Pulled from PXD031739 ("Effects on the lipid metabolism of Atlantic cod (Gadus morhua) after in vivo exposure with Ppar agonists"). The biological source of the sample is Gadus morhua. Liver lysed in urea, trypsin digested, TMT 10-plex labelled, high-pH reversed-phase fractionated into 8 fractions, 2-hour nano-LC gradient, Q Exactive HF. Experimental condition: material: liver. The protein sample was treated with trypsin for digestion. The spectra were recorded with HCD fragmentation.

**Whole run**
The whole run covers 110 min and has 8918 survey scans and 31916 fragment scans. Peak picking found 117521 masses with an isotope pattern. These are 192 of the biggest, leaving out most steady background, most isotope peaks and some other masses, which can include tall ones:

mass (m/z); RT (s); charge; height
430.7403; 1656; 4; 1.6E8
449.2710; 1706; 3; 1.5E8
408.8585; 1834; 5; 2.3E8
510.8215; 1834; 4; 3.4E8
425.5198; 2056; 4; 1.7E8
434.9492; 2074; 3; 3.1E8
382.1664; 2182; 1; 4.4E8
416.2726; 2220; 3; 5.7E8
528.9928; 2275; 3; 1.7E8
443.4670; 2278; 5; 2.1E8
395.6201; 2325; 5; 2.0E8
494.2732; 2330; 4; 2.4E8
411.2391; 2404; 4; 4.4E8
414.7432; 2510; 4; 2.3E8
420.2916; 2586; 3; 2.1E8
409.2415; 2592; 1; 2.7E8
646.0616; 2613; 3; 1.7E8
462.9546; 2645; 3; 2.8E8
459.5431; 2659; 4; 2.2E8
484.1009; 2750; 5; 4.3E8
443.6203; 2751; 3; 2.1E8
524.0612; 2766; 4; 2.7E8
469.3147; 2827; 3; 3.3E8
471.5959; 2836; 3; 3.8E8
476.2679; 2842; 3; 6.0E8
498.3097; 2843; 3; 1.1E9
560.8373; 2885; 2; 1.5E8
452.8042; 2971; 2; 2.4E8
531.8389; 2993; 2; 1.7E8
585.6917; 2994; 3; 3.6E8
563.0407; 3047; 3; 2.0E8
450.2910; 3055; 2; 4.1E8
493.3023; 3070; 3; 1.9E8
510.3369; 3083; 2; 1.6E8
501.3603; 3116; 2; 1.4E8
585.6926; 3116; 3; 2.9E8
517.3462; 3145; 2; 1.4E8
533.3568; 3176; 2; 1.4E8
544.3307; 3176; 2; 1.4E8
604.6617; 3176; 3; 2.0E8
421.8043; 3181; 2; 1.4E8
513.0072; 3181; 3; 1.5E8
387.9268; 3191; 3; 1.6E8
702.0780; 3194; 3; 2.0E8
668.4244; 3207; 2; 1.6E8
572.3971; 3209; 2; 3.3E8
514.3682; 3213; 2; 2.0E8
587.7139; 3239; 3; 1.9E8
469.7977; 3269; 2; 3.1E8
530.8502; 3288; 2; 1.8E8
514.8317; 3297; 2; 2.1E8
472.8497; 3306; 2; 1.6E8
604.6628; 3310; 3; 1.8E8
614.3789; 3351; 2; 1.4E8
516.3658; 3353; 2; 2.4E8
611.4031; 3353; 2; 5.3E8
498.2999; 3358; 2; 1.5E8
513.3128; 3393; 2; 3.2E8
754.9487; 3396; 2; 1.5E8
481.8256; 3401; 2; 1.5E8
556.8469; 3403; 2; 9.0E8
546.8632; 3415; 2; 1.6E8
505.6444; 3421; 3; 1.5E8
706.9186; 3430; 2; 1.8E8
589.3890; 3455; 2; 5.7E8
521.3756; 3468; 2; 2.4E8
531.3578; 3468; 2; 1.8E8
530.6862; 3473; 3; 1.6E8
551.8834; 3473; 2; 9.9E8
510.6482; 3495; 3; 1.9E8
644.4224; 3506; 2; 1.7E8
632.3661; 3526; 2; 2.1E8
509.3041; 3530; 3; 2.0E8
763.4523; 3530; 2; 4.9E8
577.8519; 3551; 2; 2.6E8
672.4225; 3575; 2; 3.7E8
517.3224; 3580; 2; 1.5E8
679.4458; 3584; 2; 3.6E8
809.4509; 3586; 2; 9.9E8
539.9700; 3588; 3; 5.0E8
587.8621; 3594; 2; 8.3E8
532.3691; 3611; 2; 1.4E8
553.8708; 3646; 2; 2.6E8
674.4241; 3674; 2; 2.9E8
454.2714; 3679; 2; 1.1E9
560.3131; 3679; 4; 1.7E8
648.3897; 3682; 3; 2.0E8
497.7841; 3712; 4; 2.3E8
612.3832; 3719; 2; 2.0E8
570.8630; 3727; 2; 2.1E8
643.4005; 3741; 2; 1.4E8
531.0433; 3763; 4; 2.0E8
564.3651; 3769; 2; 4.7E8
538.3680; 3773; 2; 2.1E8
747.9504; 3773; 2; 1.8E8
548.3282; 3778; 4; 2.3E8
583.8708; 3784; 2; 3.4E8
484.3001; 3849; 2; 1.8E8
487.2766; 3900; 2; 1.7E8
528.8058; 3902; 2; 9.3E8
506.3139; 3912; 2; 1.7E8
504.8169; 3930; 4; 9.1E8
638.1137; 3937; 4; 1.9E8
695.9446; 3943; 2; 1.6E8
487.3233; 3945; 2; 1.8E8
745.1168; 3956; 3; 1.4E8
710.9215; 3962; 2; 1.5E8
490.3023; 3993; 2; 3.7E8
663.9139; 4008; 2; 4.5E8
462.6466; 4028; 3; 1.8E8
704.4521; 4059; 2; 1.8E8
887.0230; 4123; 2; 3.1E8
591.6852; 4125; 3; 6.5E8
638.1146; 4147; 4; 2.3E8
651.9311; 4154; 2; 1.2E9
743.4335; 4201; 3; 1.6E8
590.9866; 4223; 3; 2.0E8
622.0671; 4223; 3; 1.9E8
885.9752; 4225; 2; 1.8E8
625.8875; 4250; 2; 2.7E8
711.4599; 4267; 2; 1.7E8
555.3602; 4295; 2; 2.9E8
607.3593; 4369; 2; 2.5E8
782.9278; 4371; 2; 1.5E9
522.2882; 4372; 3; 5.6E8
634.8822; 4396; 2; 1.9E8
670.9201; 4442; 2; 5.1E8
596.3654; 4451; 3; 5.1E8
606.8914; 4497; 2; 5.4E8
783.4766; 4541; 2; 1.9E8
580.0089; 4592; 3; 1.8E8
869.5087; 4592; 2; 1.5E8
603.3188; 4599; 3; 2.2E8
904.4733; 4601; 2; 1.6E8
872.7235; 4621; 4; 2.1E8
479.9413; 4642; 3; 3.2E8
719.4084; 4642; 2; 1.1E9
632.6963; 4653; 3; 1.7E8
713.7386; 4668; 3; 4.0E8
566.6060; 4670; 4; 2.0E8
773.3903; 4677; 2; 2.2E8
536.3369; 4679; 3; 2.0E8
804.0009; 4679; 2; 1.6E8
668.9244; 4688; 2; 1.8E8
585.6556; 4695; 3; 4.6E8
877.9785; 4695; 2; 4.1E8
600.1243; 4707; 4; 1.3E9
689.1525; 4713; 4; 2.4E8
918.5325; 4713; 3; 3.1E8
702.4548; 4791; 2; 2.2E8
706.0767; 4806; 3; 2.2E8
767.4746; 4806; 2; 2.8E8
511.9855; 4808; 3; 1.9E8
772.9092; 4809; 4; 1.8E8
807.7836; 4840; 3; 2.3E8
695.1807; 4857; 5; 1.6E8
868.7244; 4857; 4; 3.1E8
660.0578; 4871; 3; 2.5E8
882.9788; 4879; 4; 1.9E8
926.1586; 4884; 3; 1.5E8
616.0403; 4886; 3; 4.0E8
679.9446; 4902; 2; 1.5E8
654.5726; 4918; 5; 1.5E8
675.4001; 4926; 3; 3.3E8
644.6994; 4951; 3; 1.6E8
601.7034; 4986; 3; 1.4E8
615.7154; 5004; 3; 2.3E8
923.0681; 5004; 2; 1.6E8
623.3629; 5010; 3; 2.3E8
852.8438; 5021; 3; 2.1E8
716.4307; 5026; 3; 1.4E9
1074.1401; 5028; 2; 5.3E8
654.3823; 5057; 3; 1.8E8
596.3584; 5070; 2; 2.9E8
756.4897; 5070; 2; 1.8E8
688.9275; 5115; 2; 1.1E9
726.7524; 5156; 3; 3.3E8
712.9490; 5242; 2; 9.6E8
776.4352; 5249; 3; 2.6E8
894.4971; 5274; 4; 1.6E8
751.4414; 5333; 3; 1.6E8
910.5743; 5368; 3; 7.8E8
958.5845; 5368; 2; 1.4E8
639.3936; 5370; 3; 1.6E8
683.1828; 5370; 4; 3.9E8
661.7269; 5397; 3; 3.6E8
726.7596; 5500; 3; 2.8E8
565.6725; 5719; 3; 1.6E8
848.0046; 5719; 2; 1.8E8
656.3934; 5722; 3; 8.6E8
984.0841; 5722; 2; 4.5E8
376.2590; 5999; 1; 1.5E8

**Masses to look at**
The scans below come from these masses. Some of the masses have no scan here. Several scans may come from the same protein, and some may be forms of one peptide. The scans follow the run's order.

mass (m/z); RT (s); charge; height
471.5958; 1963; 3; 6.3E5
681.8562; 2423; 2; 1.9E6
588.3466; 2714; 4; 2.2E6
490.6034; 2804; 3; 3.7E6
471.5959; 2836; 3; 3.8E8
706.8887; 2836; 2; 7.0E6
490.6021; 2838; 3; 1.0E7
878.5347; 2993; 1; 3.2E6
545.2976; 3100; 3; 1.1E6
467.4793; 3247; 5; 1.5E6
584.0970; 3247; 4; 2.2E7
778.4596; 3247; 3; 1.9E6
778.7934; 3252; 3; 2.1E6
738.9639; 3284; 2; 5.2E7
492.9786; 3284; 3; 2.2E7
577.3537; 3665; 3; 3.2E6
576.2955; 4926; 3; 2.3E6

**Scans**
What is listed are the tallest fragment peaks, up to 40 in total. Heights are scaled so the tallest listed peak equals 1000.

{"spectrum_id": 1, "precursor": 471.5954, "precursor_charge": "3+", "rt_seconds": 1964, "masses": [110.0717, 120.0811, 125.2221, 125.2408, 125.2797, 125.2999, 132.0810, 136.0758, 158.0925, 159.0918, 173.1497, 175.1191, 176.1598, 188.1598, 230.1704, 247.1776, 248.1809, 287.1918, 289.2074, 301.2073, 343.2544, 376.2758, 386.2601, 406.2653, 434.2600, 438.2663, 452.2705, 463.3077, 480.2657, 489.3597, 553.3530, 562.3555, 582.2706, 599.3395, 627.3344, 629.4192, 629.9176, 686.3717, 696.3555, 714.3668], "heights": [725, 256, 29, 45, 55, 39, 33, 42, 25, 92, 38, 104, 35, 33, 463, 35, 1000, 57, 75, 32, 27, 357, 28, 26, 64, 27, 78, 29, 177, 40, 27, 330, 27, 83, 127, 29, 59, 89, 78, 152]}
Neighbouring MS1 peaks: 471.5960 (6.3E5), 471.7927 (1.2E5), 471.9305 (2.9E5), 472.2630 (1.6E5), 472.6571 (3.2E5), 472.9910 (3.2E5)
Top hit: [TMT6plex]-SYFSHWK[TMT6plex] [0.98]
Protein: Hemoglobin subunit alpha-2 (hba2, O42425) (or a close relative)
Assigned peaks: imm H (110.0717) | imm F (120.0811) | imm Y (136.0758) | imm W (159.0918) | cleaved tag (230.1704) | a_1 (289.2074) | y_1 (376.2758) | a_2 (452.2705) | b_2 (480.2657) | y_2 (562.3555) | a_3 (599.3395) | b_3 (627.3344) | a_4 (686.3717) | b_4-H2O (696.3555) | b_4 (714.3668)

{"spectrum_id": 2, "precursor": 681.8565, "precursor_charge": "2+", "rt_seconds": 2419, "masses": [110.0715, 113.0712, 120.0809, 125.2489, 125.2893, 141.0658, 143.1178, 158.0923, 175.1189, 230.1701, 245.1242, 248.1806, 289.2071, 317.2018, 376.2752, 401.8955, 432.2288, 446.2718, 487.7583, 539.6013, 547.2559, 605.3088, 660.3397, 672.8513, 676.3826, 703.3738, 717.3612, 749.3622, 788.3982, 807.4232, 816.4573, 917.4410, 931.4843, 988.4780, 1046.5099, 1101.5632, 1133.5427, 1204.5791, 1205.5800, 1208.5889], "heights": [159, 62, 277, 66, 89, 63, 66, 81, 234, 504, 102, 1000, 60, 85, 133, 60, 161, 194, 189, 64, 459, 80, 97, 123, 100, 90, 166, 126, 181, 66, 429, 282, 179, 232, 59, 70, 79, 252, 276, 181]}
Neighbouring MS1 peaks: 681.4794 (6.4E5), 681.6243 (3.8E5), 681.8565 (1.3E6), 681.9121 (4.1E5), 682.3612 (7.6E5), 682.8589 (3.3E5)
Top hit: [TMT6plex]-SDDIGAEALSR [0.99]
Protein: Hemoglobin subunit alpha-2 (hba2, O42425) (or a close relative)
Assigned peaks: y_1-NH3 (158.0923) | y_1 (175.1189) | cleaved tag (230.1701) | y_2-NH3 (245.1242) | a_1 (289.2071) | b_1 (317.2018) | b_2 (432.2288) | y_4 (446.2718) | b_3 (547.2559) | b_4 (660.3397) | precursor-H2O 2+ (672.8513) | y_7 (703.3738) | b_5 (717.3612) | b_6 (788.3982) | y_8 (816.4573) | b_7 (917.4410) | y_9 (931.4843) | b_8 (988.4780) | y_10 (1046.5099) | b_9 (1101.5632)

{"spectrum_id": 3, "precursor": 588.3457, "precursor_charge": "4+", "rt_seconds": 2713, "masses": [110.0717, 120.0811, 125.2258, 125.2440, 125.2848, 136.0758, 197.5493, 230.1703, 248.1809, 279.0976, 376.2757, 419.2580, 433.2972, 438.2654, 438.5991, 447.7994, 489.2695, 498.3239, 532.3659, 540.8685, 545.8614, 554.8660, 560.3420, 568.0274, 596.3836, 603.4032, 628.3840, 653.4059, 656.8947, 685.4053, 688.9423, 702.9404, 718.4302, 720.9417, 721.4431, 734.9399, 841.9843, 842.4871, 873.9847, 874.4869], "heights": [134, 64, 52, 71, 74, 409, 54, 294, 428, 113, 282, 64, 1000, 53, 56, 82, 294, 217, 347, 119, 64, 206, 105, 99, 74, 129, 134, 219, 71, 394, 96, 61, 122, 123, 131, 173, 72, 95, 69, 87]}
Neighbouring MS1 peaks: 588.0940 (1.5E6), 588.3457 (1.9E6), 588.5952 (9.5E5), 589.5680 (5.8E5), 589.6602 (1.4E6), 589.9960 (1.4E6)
Top hit: [TMT6plex]-K[TMT6plex]HGITIM[Oxidation]GGVYDAVGK[TMT6plex] at M+1 [0.99]
Protein: a variant or close relative of Hemoglobin subunit alpha-2 (hba2, O42425)
Assigned peaks: imm H (110.0717) | imm Y (136.0758) | cleaved tag (230.1703) | int YD (279.0976) | y_1 (376.2757) | b_7 3+ (419.2580) | y_2 (433.2972) | b_8 3+ (438.2654) | b_8 3+ isotope (438.5991) | b_4 2+ (447.7994) | b_5 2+ (498.3239) | y_3 (532.3659) | b_6-H2O 2+ (545.8614) | b_6 2+ (554.8660) | y_4 (603.4032) | b_7 2+ (628.3840) | b_8 2+ (656.8947) | b_9 2+ (685.4053) | y_5 (718.4302) | b_10 2+ (734.9399) | b_12 2+ (873.9847) | b_12 2+ isotope (874.4869)

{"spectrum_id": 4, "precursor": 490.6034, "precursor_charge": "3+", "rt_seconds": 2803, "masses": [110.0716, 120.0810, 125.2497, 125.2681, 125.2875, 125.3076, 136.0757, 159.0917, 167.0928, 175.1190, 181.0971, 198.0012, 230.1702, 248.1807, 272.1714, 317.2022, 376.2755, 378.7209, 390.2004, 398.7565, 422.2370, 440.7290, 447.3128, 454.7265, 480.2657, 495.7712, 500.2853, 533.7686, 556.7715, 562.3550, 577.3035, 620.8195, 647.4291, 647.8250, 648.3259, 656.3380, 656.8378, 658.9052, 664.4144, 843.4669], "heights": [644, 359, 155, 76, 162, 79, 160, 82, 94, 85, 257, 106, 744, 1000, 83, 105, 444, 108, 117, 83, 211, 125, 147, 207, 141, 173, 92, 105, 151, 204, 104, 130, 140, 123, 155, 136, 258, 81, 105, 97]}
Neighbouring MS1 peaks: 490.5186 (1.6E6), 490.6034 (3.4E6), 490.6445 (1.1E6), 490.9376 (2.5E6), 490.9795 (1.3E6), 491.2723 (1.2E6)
Against scan 1, this peptide measures about 57.02 Da heavier. The peaks in common include that scan's b_2, y_1 and y_2.
Top hit: [TMT6plex]-SYFSH[Carbamidomethyl]WK[TMT6plex] [0.90]
Protein: Hemoglobin subunit alpha-2 (hba2, O42425) (or a close relative)
Assigned peaks: imm H (110.0716) | imm F (120.0810) | imm Y (136.0757) | imm W (159.0917) | cleaved tag (230.1702) | b_1 (317.2022) | y_1 (376.2755) | y_3 2+ (378.7209) | y_4 2+ (422.2370) | b_5 2+ (454.7265) | b_2 (480.2657) | y_5 2+ (495.7712) | y_2 (562.3550) | y_6 2+ (577.3035) | y_4 (843.4669)

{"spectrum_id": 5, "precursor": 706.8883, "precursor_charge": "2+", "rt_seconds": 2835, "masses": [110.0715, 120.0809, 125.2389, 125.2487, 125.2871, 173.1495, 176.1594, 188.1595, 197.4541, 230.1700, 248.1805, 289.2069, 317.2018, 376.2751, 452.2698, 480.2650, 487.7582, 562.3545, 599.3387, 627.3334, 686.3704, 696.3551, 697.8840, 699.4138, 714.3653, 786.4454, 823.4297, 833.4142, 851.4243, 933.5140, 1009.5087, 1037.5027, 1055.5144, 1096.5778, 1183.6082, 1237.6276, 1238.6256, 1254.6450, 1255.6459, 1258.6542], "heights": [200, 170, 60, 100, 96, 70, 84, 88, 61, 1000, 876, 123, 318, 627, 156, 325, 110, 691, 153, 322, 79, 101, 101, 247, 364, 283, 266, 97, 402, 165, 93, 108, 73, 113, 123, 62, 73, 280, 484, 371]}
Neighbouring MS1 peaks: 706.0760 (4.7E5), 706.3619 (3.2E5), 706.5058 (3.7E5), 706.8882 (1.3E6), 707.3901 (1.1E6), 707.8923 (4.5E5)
The same neutral mass as scan 1, at another charge, but 15 min later. The peaks in common include scan 1's b_2, b_3, b_4, y_1 and y_2.
Top hit: [TMT6plex]-SYFSHWK[TMT6plex] [0.99]
Protein: Hemoglobin subunit alpha-2 (hba2, O42425) (or a close relative)
Assigned peaks: imm H (110.0715) | imm F (120.0809) | cleaved tag (230.1700) | a_1 (289.2069) | b_1 (317.2018) | y_1 (376.2751) | a_2 (452.2698) | b_2 (480.2650) | y_2 (562.3545) | a_3 (599.3387) | b_3 (627.3334) | a_4 (686.3704) | b_4-H2O (696.3551) | precursor-H2O 2+ (697.8840) | y_3 (699.4138) | b_4 (714.3653) | y_4 (786.4454) | a_5 (823.4297) | b_5-H2O (833.4142) | b_5 (851.4243) | y_5 (933.5140) | a_6 (1009.5087) | b_6 (1037.5027) | y_6 (1096.5778)

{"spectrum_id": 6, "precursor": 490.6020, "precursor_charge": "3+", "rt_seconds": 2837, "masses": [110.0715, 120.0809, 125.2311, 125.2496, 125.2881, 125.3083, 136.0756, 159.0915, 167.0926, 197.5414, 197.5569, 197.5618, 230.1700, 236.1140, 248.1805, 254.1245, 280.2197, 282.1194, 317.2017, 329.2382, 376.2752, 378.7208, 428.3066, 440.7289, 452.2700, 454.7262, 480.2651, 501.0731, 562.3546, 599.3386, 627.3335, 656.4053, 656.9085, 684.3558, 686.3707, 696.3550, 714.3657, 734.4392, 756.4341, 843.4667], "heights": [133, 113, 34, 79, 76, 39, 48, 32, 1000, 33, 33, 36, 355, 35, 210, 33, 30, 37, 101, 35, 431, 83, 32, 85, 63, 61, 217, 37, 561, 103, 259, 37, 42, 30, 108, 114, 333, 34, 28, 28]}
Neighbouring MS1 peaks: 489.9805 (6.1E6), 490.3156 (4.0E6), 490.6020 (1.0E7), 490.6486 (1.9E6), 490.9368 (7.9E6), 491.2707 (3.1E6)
The same precursor as scan 4. Shared peaks include that scan's b_1, b_2, b_5 2+, y_1, y_2, y_3 2+ and y_4.
Top hit: [TMT6plex]-SYFSH[Carbamidomethyl]WK[TMT6plex] [0.90]
Protein: Hemoglobin subunit alpha-2 (hba2, O42425) (or a close relative)
Assigned peaks: imm H (110.0715) | imm F (120.0809) | imm Y (136.0756) | imm W (159.0915) | cleaved tag (230.1700) | int SH[Carbamidomethyl]-CO (254.1245) | int SH[Carbamidomethyl] (282.1194) | b_1 (317.2017) | y_1 (376.2752) | y_3 2+ (378.7208) | a_2 (452.2700) | b_5 2+ (454.7262) | b_2 (480.2651) | y_2 (562.3546) | a_3 (599.3386) | b_3 (627.3335) | a_4 (686.3707) | b_4-H2O (696.3550) | b_4 (714.3657) | y_3 (756.4341) | y_4 (843.4667)

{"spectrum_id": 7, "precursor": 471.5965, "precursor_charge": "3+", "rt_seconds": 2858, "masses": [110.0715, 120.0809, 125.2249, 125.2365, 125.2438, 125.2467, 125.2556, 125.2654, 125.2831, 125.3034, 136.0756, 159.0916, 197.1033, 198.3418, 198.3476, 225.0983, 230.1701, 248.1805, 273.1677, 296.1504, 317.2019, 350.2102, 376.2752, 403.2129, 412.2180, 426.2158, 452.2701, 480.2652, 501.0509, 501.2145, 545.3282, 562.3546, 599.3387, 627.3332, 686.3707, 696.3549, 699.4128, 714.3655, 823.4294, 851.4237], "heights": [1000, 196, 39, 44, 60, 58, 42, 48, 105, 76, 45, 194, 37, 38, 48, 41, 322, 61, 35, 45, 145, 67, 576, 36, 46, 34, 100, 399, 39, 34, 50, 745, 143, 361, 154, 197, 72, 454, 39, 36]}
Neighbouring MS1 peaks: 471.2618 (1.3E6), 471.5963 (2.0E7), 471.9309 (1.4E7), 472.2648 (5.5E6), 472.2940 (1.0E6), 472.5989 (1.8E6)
Same precursor as scan 1, but 15 min later. Shared peaks include scan 1's b_2, b_3, b_4, y_1 and y_2.
Top hit: [TMT6plex]-SYFSHWK[TMT6plex] [0.99]
Protein: Hemoglobin subunit alpha-2 (hba2, O42425) (or a close relative)
Assigned peaks: imm H (110.0715) | imm F (120.0809) | imm Y (136.0756) | imm W (159.0916) | int SH-CO (197.1033) | int SH (225.0983) | cleaved tag (230.1701) | y_2-NH3 2+ (273.1677) | b_1 (317.2019) | y_3 2+ (350.2102) | y_1 (376.2752) | b_5 2+ (426.2158) | a_2 (452.2701) | b_2 (480.2652) | y_2-NH3 (545.3282) | y_2 (562.3546) | a_3 (599.3387) | b_3 (627.3332) | a_4 (686.3707) | b_4-H2O (696.3549) | y_3 (699.4128) | b_4 (714.3655) | a_5 (823.4294) | b_5 (851.4237)

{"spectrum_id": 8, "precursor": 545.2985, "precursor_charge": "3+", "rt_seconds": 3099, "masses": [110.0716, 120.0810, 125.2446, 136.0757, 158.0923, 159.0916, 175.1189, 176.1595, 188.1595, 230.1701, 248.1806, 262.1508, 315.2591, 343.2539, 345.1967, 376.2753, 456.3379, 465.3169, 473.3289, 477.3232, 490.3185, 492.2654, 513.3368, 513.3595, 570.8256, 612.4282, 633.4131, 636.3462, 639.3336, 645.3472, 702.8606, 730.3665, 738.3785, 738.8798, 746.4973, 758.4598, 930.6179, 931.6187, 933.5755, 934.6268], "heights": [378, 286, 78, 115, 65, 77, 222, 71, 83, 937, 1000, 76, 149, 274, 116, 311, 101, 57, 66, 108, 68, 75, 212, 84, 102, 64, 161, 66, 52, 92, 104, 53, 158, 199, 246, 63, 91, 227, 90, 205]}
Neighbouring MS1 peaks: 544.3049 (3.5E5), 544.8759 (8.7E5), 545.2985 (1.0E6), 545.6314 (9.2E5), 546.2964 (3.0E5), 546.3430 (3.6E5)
Top hit: [TMT6plex]-DFFSK[TMT6plex]M[Carbamidomethyl]STR [0.35]; or other [0.65]
Protein: Hemoglobin subunit alpha-2 (hba2, O42425) (or a close relative), if the peptide is right
Assigned peaks: imm F (120.0810) | y_1-NH3 (158.0923) | y_1 (175.1189) | cleaved tag (230.1701) | b_1 (345.1967) | b_2 (492.2654) | b_6 2+ (636.3462) | b_3 (639.3336) | y_8 2+ (645.3472)

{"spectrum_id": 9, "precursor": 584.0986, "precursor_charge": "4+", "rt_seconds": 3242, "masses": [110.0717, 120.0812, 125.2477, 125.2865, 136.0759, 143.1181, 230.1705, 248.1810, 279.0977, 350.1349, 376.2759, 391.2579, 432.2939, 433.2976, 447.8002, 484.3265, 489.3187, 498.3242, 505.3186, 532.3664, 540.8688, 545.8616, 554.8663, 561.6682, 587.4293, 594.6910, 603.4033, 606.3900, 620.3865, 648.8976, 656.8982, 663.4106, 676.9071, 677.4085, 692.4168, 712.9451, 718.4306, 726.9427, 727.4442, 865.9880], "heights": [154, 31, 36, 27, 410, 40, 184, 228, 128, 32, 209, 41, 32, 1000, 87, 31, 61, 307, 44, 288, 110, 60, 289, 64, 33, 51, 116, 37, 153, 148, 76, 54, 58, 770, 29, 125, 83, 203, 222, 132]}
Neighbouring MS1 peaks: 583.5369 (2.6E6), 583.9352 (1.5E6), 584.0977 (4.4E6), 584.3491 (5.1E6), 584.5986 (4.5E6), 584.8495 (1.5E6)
Top hit: [TMT6plex]-K[TMT6plex]HGITIMGGVYDAVGK[TMT6plex] [0.99]
Protein: a variant or close relative of Hemoglobin subunit alpha-2 (hba2, O42425)
Assigned peaks: imm H (110.0717) | imm Y (136.0759) | cleaved tag (230.1705) | int YD (279.0977) | int YDA (350.1349) | y_1 (376.2759) | b_3 2+ (391.2579) | y_2 (433.2976) | b_4 2+ (447.8002) | b_5-H2O 2+ (489.3187) | b_5 2+ (498.3242) | y_3 (532.3664) | b_6-H2O 2+ (545.8616) | b_6 2+ (554.8663) | b_1 (587.4293) | y_4 (603.4033) | b_7 2+ (620.3865) | b_8 2+ (648.8976) | b_9 2+ (677.4085) | y_5 (718.4306) | b_10 2+ (726.9427) | b_10 2+ isotope (727.4442) | b_12 2+ (865.9880)

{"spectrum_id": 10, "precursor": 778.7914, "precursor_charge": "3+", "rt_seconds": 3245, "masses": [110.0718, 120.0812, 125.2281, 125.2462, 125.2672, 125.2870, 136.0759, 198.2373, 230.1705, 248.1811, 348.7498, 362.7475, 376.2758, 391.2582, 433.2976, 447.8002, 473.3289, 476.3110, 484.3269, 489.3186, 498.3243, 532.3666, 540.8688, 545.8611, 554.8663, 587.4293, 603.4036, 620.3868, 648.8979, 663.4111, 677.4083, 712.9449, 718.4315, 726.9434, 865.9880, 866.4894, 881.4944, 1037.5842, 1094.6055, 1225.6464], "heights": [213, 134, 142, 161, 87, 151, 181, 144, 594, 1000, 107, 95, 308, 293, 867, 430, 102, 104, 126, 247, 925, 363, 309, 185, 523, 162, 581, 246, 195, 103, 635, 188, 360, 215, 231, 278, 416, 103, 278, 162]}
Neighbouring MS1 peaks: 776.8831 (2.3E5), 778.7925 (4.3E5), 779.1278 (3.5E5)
Top hit: [TMT6plex]-K[TMT6plex]HGITIMGGVYDAVGK[TMT6plex] at M+1 [0.99]
Protein: a variant or close relative of Hemoglobin subunit alpha-2 (hba2, O42425)
Assigned peaks: imm H (110.0718) | imm Y (136.0759) | cleaved tag (230.1705) | b_2 2+ (362.7475) | y_1 (376.2758) | b_3 2+ (391.2582) | y_2 (433.2976) | b_4 2+ (447.8002) | b_5-H2O 2+ (489.3186) | b_5 2+ (498.3243) | y_3 (532.3666) | b_6-H2O 2+ (545.8611) | b_6 2+ (554.8663) | b_1 (587.4293) | y_4 (603.4036) | b_7 2+ (620.3868) | b_8 2+ (648.8979) | b_9 2+ (677.4083) | y_5 (718.4315) | b_10 2+ (726.9434) | b_12 2+ (865.9880) | b_12 2+ isotope (866.4894) | y_6 (881.4944) | y_8 (1037.5842) | y_9 (1094.6055) | y_10 (1225.6464)

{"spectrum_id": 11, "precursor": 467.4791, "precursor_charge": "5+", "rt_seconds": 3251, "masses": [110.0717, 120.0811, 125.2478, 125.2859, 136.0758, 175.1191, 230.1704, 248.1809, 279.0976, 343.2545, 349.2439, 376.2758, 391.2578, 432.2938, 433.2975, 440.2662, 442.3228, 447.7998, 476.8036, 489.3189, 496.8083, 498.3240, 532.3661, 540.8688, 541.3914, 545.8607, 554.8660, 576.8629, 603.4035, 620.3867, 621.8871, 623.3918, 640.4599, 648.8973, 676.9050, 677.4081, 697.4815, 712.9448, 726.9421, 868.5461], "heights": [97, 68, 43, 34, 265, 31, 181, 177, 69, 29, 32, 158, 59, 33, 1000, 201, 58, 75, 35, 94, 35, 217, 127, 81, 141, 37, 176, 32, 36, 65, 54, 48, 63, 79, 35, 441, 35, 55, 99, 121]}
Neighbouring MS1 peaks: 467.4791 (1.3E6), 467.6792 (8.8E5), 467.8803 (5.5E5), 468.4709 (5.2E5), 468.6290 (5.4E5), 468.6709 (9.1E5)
Same neutral mass as scan 9, in a different charge state and at about the same time. The peaks in common include scan 9's b_7 2+, b_8 2+, b_9 2+, b_10 2+, y_1, y_2, y_3 and y_4.
Top hit: [TMT6plex]-K[TMT6plex]HGITIMGGVYDAVGK[TMT6plex] [0.99]
Protein: a variant or close relative of Hemoglobin subunit alpha-2 (hba2, O42425)
Assigned peaks: imm H (110.0717) | imm Y (136.0758) | cleaved tag (230.1704) | int YD (279.0976) | y_1 (376.2758) | b_3 2+ (391.2578) | y_2 (433.2975) | b_4 2+ (447.7998) | b_5-H2O 2+ (489.3189) | b_5 2+ (498.3240) | y_3 (532.3661) | b_6-H2O 2+ (545.8607) | b_6 2+ (554.8660) | y_4 (603.4035) | b_7 2+ (620.3867) | b_8 2+ (648.8973) | b_9 2+ (677.4081) | b_10 2+ (726.9421)

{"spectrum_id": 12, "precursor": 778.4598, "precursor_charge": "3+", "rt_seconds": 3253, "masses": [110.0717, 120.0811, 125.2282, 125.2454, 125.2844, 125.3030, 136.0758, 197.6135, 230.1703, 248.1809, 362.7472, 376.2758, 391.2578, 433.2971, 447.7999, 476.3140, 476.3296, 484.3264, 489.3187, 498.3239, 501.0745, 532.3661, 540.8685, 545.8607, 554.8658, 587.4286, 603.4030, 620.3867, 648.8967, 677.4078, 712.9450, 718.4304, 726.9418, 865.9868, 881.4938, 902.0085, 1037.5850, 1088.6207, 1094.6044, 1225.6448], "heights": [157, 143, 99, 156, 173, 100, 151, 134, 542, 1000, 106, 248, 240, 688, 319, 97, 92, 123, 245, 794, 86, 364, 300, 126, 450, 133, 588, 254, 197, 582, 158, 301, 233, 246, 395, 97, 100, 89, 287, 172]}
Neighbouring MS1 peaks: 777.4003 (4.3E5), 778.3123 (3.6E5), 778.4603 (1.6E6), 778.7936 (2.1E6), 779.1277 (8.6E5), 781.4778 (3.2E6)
The same neutral mass as scan 11, at another charge and at about the same time. Shared peaks include that scan's b_7 2+, b_8 2+, b_9 2+, b_10 2+, y_1, y_2, y_3 and y_4.
Top hit: [TMT6plex]-K[TMT6plex]HGITIMGGVYDAVGK[TMT6plex] [0.99]
Protein: a variant or close relative of Hemoglobin subunit alpha-2 (hba2, O42425)
Assigned peaks: imm H (110.0717) | imm Y (136.0758) | cleaved tag (230.1703) | b_2 2+ (362.7472) | y_1 (376.2758) | b_3 2+ (391.2578) | y_2 (433.2971) | b_4 2+ (447.7999) | b_5-H2O 2+ (489.3187) | b_5 2+ (498.3239) | y_3 (532.3661) | b_6-H2O 2+ (545.8607) | b_6 2+ (554.8658) | b_1 (587.4286) | y_4 (603.4030) | b_7 2+ (620.3867) | b_8 2+ (648.8967) | b_9 2+ (677.4078) | y_5 (718.4304) | b_10 2+ (726.9418) | b_12 2+ (865.9868) | y_6 (881.4938) | y_8 (1037.5850) | y_9 (1094.6044) | y_10 (1225.6448)

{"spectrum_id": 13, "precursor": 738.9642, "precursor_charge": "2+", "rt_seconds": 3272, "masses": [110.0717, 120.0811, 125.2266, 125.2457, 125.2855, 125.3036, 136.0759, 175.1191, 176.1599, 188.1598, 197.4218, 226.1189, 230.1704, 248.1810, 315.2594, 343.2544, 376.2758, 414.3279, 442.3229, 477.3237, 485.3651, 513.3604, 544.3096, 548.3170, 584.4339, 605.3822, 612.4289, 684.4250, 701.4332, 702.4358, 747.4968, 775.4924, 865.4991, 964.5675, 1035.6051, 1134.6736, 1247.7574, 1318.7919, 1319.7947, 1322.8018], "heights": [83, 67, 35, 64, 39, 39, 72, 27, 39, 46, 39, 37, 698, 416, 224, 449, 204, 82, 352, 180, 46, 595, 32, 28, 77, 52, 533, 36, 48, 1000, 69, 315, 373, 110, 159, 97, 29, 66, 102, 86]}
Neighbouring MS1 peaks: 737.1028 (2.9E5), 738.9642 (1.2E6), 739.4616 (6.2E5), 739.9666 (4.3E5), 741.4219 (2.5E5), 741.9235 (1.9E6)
Top hit: [TMT6plex]-LVAVYPQTK[TMT6plex] [0.99]
Protein: Hemoglobin subunit alpha-2 (hba2, O42425) (or a close relative)
Assigned peaks: imm Y (136.0759) | int PQ (226.1189) | cleaved tag (230.1704) | a_1 (315.2594) | b_1 (343.2544) | y_1 (376.2758) | a_2 (414.3279) | b_2 (442.3229) | y_2 (477.3237) | a_3 (485.3651) | b_3 (513.3604) | a_4 (584.4339) | y_3 (605.3822) | b_4 (612.4289) | y_4-H2O (684.4250) | y_4 (702.4358) | a_5 (747.4968) | b_5 (775.4924) | y_5 (865.4991) | y_6 (964.5675) | y_7 (1035.6051) | y_8 (1134.6736)

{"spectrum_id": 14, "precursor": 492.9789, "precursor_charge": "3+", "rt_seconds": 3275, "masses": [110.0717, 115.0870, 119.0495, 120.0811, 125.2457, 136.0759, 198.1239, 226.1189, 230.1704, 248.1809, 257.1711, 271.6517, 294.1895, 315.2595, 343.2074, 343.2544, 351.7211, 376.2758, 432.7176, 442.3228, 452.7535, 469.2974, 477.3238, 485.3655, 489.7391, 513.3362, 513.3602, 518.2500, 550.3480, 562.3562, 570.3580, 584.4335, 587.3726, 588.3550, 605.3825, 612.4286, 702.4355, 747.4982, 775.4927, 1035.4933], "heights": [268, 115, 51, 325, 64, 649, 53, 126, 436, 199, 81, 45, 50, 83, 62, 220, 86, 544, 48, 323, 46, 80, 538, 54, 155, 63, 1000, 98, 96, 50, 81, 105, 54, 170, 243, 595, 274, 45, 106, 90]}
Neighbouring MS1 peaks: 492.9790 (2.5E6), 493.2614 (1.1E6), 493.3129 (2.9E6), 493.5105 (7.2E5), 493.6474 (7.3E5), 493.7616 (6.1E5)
Same neutral mass as scan 13, at another charge and at about the same time. Recurring here: that scan's b_2, b_3, b_4, b_5, y_1, y_2, y_3 and y_4.
Top hit: [TMT6plex]-LVAVYPQTK[TMT6plex] [0.99]
Protein: Hemoglobin subunit alpha-2 (hba2, O42425) (or a close relative)
Assigned peaks: imm Y (136.0759) | int PQ-CO (198.1239) | int PQ (226.1189) | cleaved tag (230.1704) | y_3-H2O 2+ (294.1895) | a_1 (315.2595) | y_4-NH3 2+ (343.2074) | b_1 (343.2544) | y_4 2+ (351.7211) | y_1 (376.2758) | b_2 (442.3228) | y_2 (477.3238) | a_3 (485.3655) | b_3 (513.3602) | a_4 (584.4335) | y_3-H2O (587.3726) | y_3-NH3 (588.3550) | y_3 (605.3825) | b_4 (612.4286) | y_4 (702.4355) | a_5 (747.4982) | b_5 (775.4927)

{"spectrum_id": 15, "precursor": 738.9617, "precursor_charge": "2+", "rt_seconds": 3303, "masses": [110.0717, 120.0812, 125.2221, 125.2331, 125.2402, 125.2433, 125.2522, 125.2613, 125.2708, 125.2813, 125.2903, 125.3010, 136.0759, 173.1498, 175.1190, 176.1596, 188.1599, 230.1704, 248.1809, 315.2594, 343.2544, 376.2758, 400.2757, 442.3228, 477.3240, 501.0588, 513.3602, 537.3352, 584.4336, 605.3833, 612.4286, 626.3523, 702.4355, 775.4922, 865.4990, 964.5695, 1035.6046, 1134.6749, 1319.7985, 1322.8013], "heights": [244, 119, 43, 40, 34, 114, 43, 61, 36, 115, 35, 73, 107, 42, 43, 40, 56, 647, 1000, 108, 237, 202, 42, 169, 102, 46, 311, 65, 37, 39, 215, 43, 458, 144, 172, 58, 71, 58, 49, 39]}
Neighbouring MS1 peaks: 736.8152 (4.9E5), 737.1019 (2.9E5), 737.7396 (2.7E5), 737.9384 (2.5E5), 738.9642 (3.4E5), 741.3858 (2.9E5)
The same precursor as scan 13. Recurring here: scan 13's y_1, y_2, y_3, y_4, y_5, y_6, y_7 and y_8.
Top hit: [TMT6plex]-LVAVYPQTK[TMT6plex] [0.99]
Protein: Hemoglobin subunit alpha-2 (hba2, O42425) (or a close relative)
Assigned peaks: imm Y (136.0759) | cleaved tag (230.1704) | a_1 (315.2594) | b_1 (343.2544) | y_1 (376.2758) | b_2 (442.3228) | y_2 (477.3240) | b_3 (513.3602) | a_4 (584.4336) | y_3 (605.3833) | b_4 (612.4286) | y_4 (702.4355) | b_5 (775.4922) | y_5 (865.4990) | y_6 (964.5695) | y_7 (1035.6046) | y_8 (1134.6749)

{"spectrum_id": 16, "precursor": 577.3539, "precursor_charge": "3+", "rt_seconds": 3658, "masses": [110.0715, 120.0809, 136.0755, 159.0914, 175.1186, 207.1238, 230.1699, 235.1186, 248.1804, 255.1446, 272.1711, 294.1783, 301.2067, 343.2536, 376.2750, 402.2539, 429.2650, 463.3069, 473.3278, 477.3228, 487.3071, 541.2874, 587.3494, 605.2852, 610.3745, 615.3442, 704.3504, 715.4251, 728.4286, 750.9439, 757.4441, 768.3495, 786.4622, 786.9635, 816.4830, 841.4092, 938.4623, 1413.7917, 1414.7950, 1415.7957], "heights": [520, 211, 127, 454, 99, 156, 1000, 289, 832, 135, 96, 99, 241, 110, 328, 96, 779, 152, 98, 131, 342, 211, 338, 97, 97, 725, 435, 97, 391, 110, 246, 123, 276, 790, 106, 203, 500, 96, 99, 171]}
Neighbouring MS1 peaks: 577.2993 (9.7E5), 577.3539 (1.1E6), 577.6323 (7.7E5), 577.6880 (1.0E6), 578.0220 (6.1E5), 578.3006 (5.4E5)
Top hit: [TMT6plex]-ATVK[TMT6plex]DFFSK[TMT6plex] [0.99]
Protein: Hemoglobin subunit alpha-2 (hba2, O42425) (or a close relative)
Assigned peaks: imm F (120.0809) | cleaved tag (230.1699) | b_1 (301.2067) | y_1 (376.2750) | b_2 (402.2539) | y_2 (463.3069) | a_3 (473.3278) | b_5 2+ (487.3071) | y_3 (610.3745) | y_8 2+ (715.4251) | y_4 (757.4441)

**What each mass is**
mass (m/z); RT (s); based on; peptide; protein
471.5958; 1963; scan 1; [TMT6plex]-SYFSHWK[TMT6plex]; hba2 (or a close relative)
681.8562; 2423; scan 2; [TMT6plex]-SDDIGAEALSR; hba2 (or a close relative)
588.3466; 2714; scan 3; [TMT6plex]-K[TMT6plex]HGITIM[Oxidation]GGVYDAVGK[TMT6plex] at M+1; a variant or close relative of hba2
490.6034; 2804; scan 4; [TMT6plex]-SYFSH[Carbamidomethyl]WK[TMT6plex]; hba2 (or a close relative)
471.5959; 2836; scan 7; [TMT6plex]-SYFSHWK[TMT6plex]; hba2 (or a close relative)
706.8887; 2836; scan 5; [TMT6plex]-SYFSHWK[TMT6plex]; hba2 (or a close relative)
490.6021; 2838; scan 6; [TMT6plex]-SYFSH[Carbamidomethyl]WK[TMT6plex]; hba2 (or a close relative)
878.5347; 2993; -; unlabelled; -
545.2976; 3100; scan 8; [TMT6plex]-DFFSK[TMT6plex]M[Carbamidomethyl]STR (only a guess); hba2 (or a close relative), if the peptide is right
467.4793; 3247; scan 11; [TMT6plex]-K[TMT6plex]HGITIMGGVYDAVGK[TMT6plex]; a variant or close relative of hba2
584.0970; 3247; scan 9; [TMT6plex]-K[TMT6plex]HGITIMGGVYDAVGK[TMT6plex]; a variant or close relative of hba2
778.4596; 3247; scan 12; [TMT6plex]-K[TMT6plex]HGITIMGGVYDAVGK[TMT6plex]; a variant or close relative of hba2
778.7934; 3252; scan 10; [TMT6plex]-K[TMT6plex]HGITIMGGVYDAVGK[TMT6plex] at M+1; a variant or close relative of hba2
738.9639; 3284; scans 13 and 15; [TMT6plex]-LVAVYPQTK[TMT6plex]; hba2 (or a close relative)
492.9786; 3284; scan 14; [TMT6plex]-LVAVYPQTK[TMT6plex]; hba2 (or a close relative)
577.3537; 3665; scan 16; [TMT6plex]-ATVK[TMT6plex]DFFSK[TMT6plex]; hba2 (or a close relative)
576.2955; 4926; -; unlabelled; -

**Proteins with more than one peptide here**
- Scans 1, 2, 3, 4, 5, 6, 7, 9, 10, 11, 12, 13, 14, 15 and 16: 5 peptides of Hemoglobin subunit alpha-2 (hba2, O42425) or of its close relatives. Scan 8 may belong here too.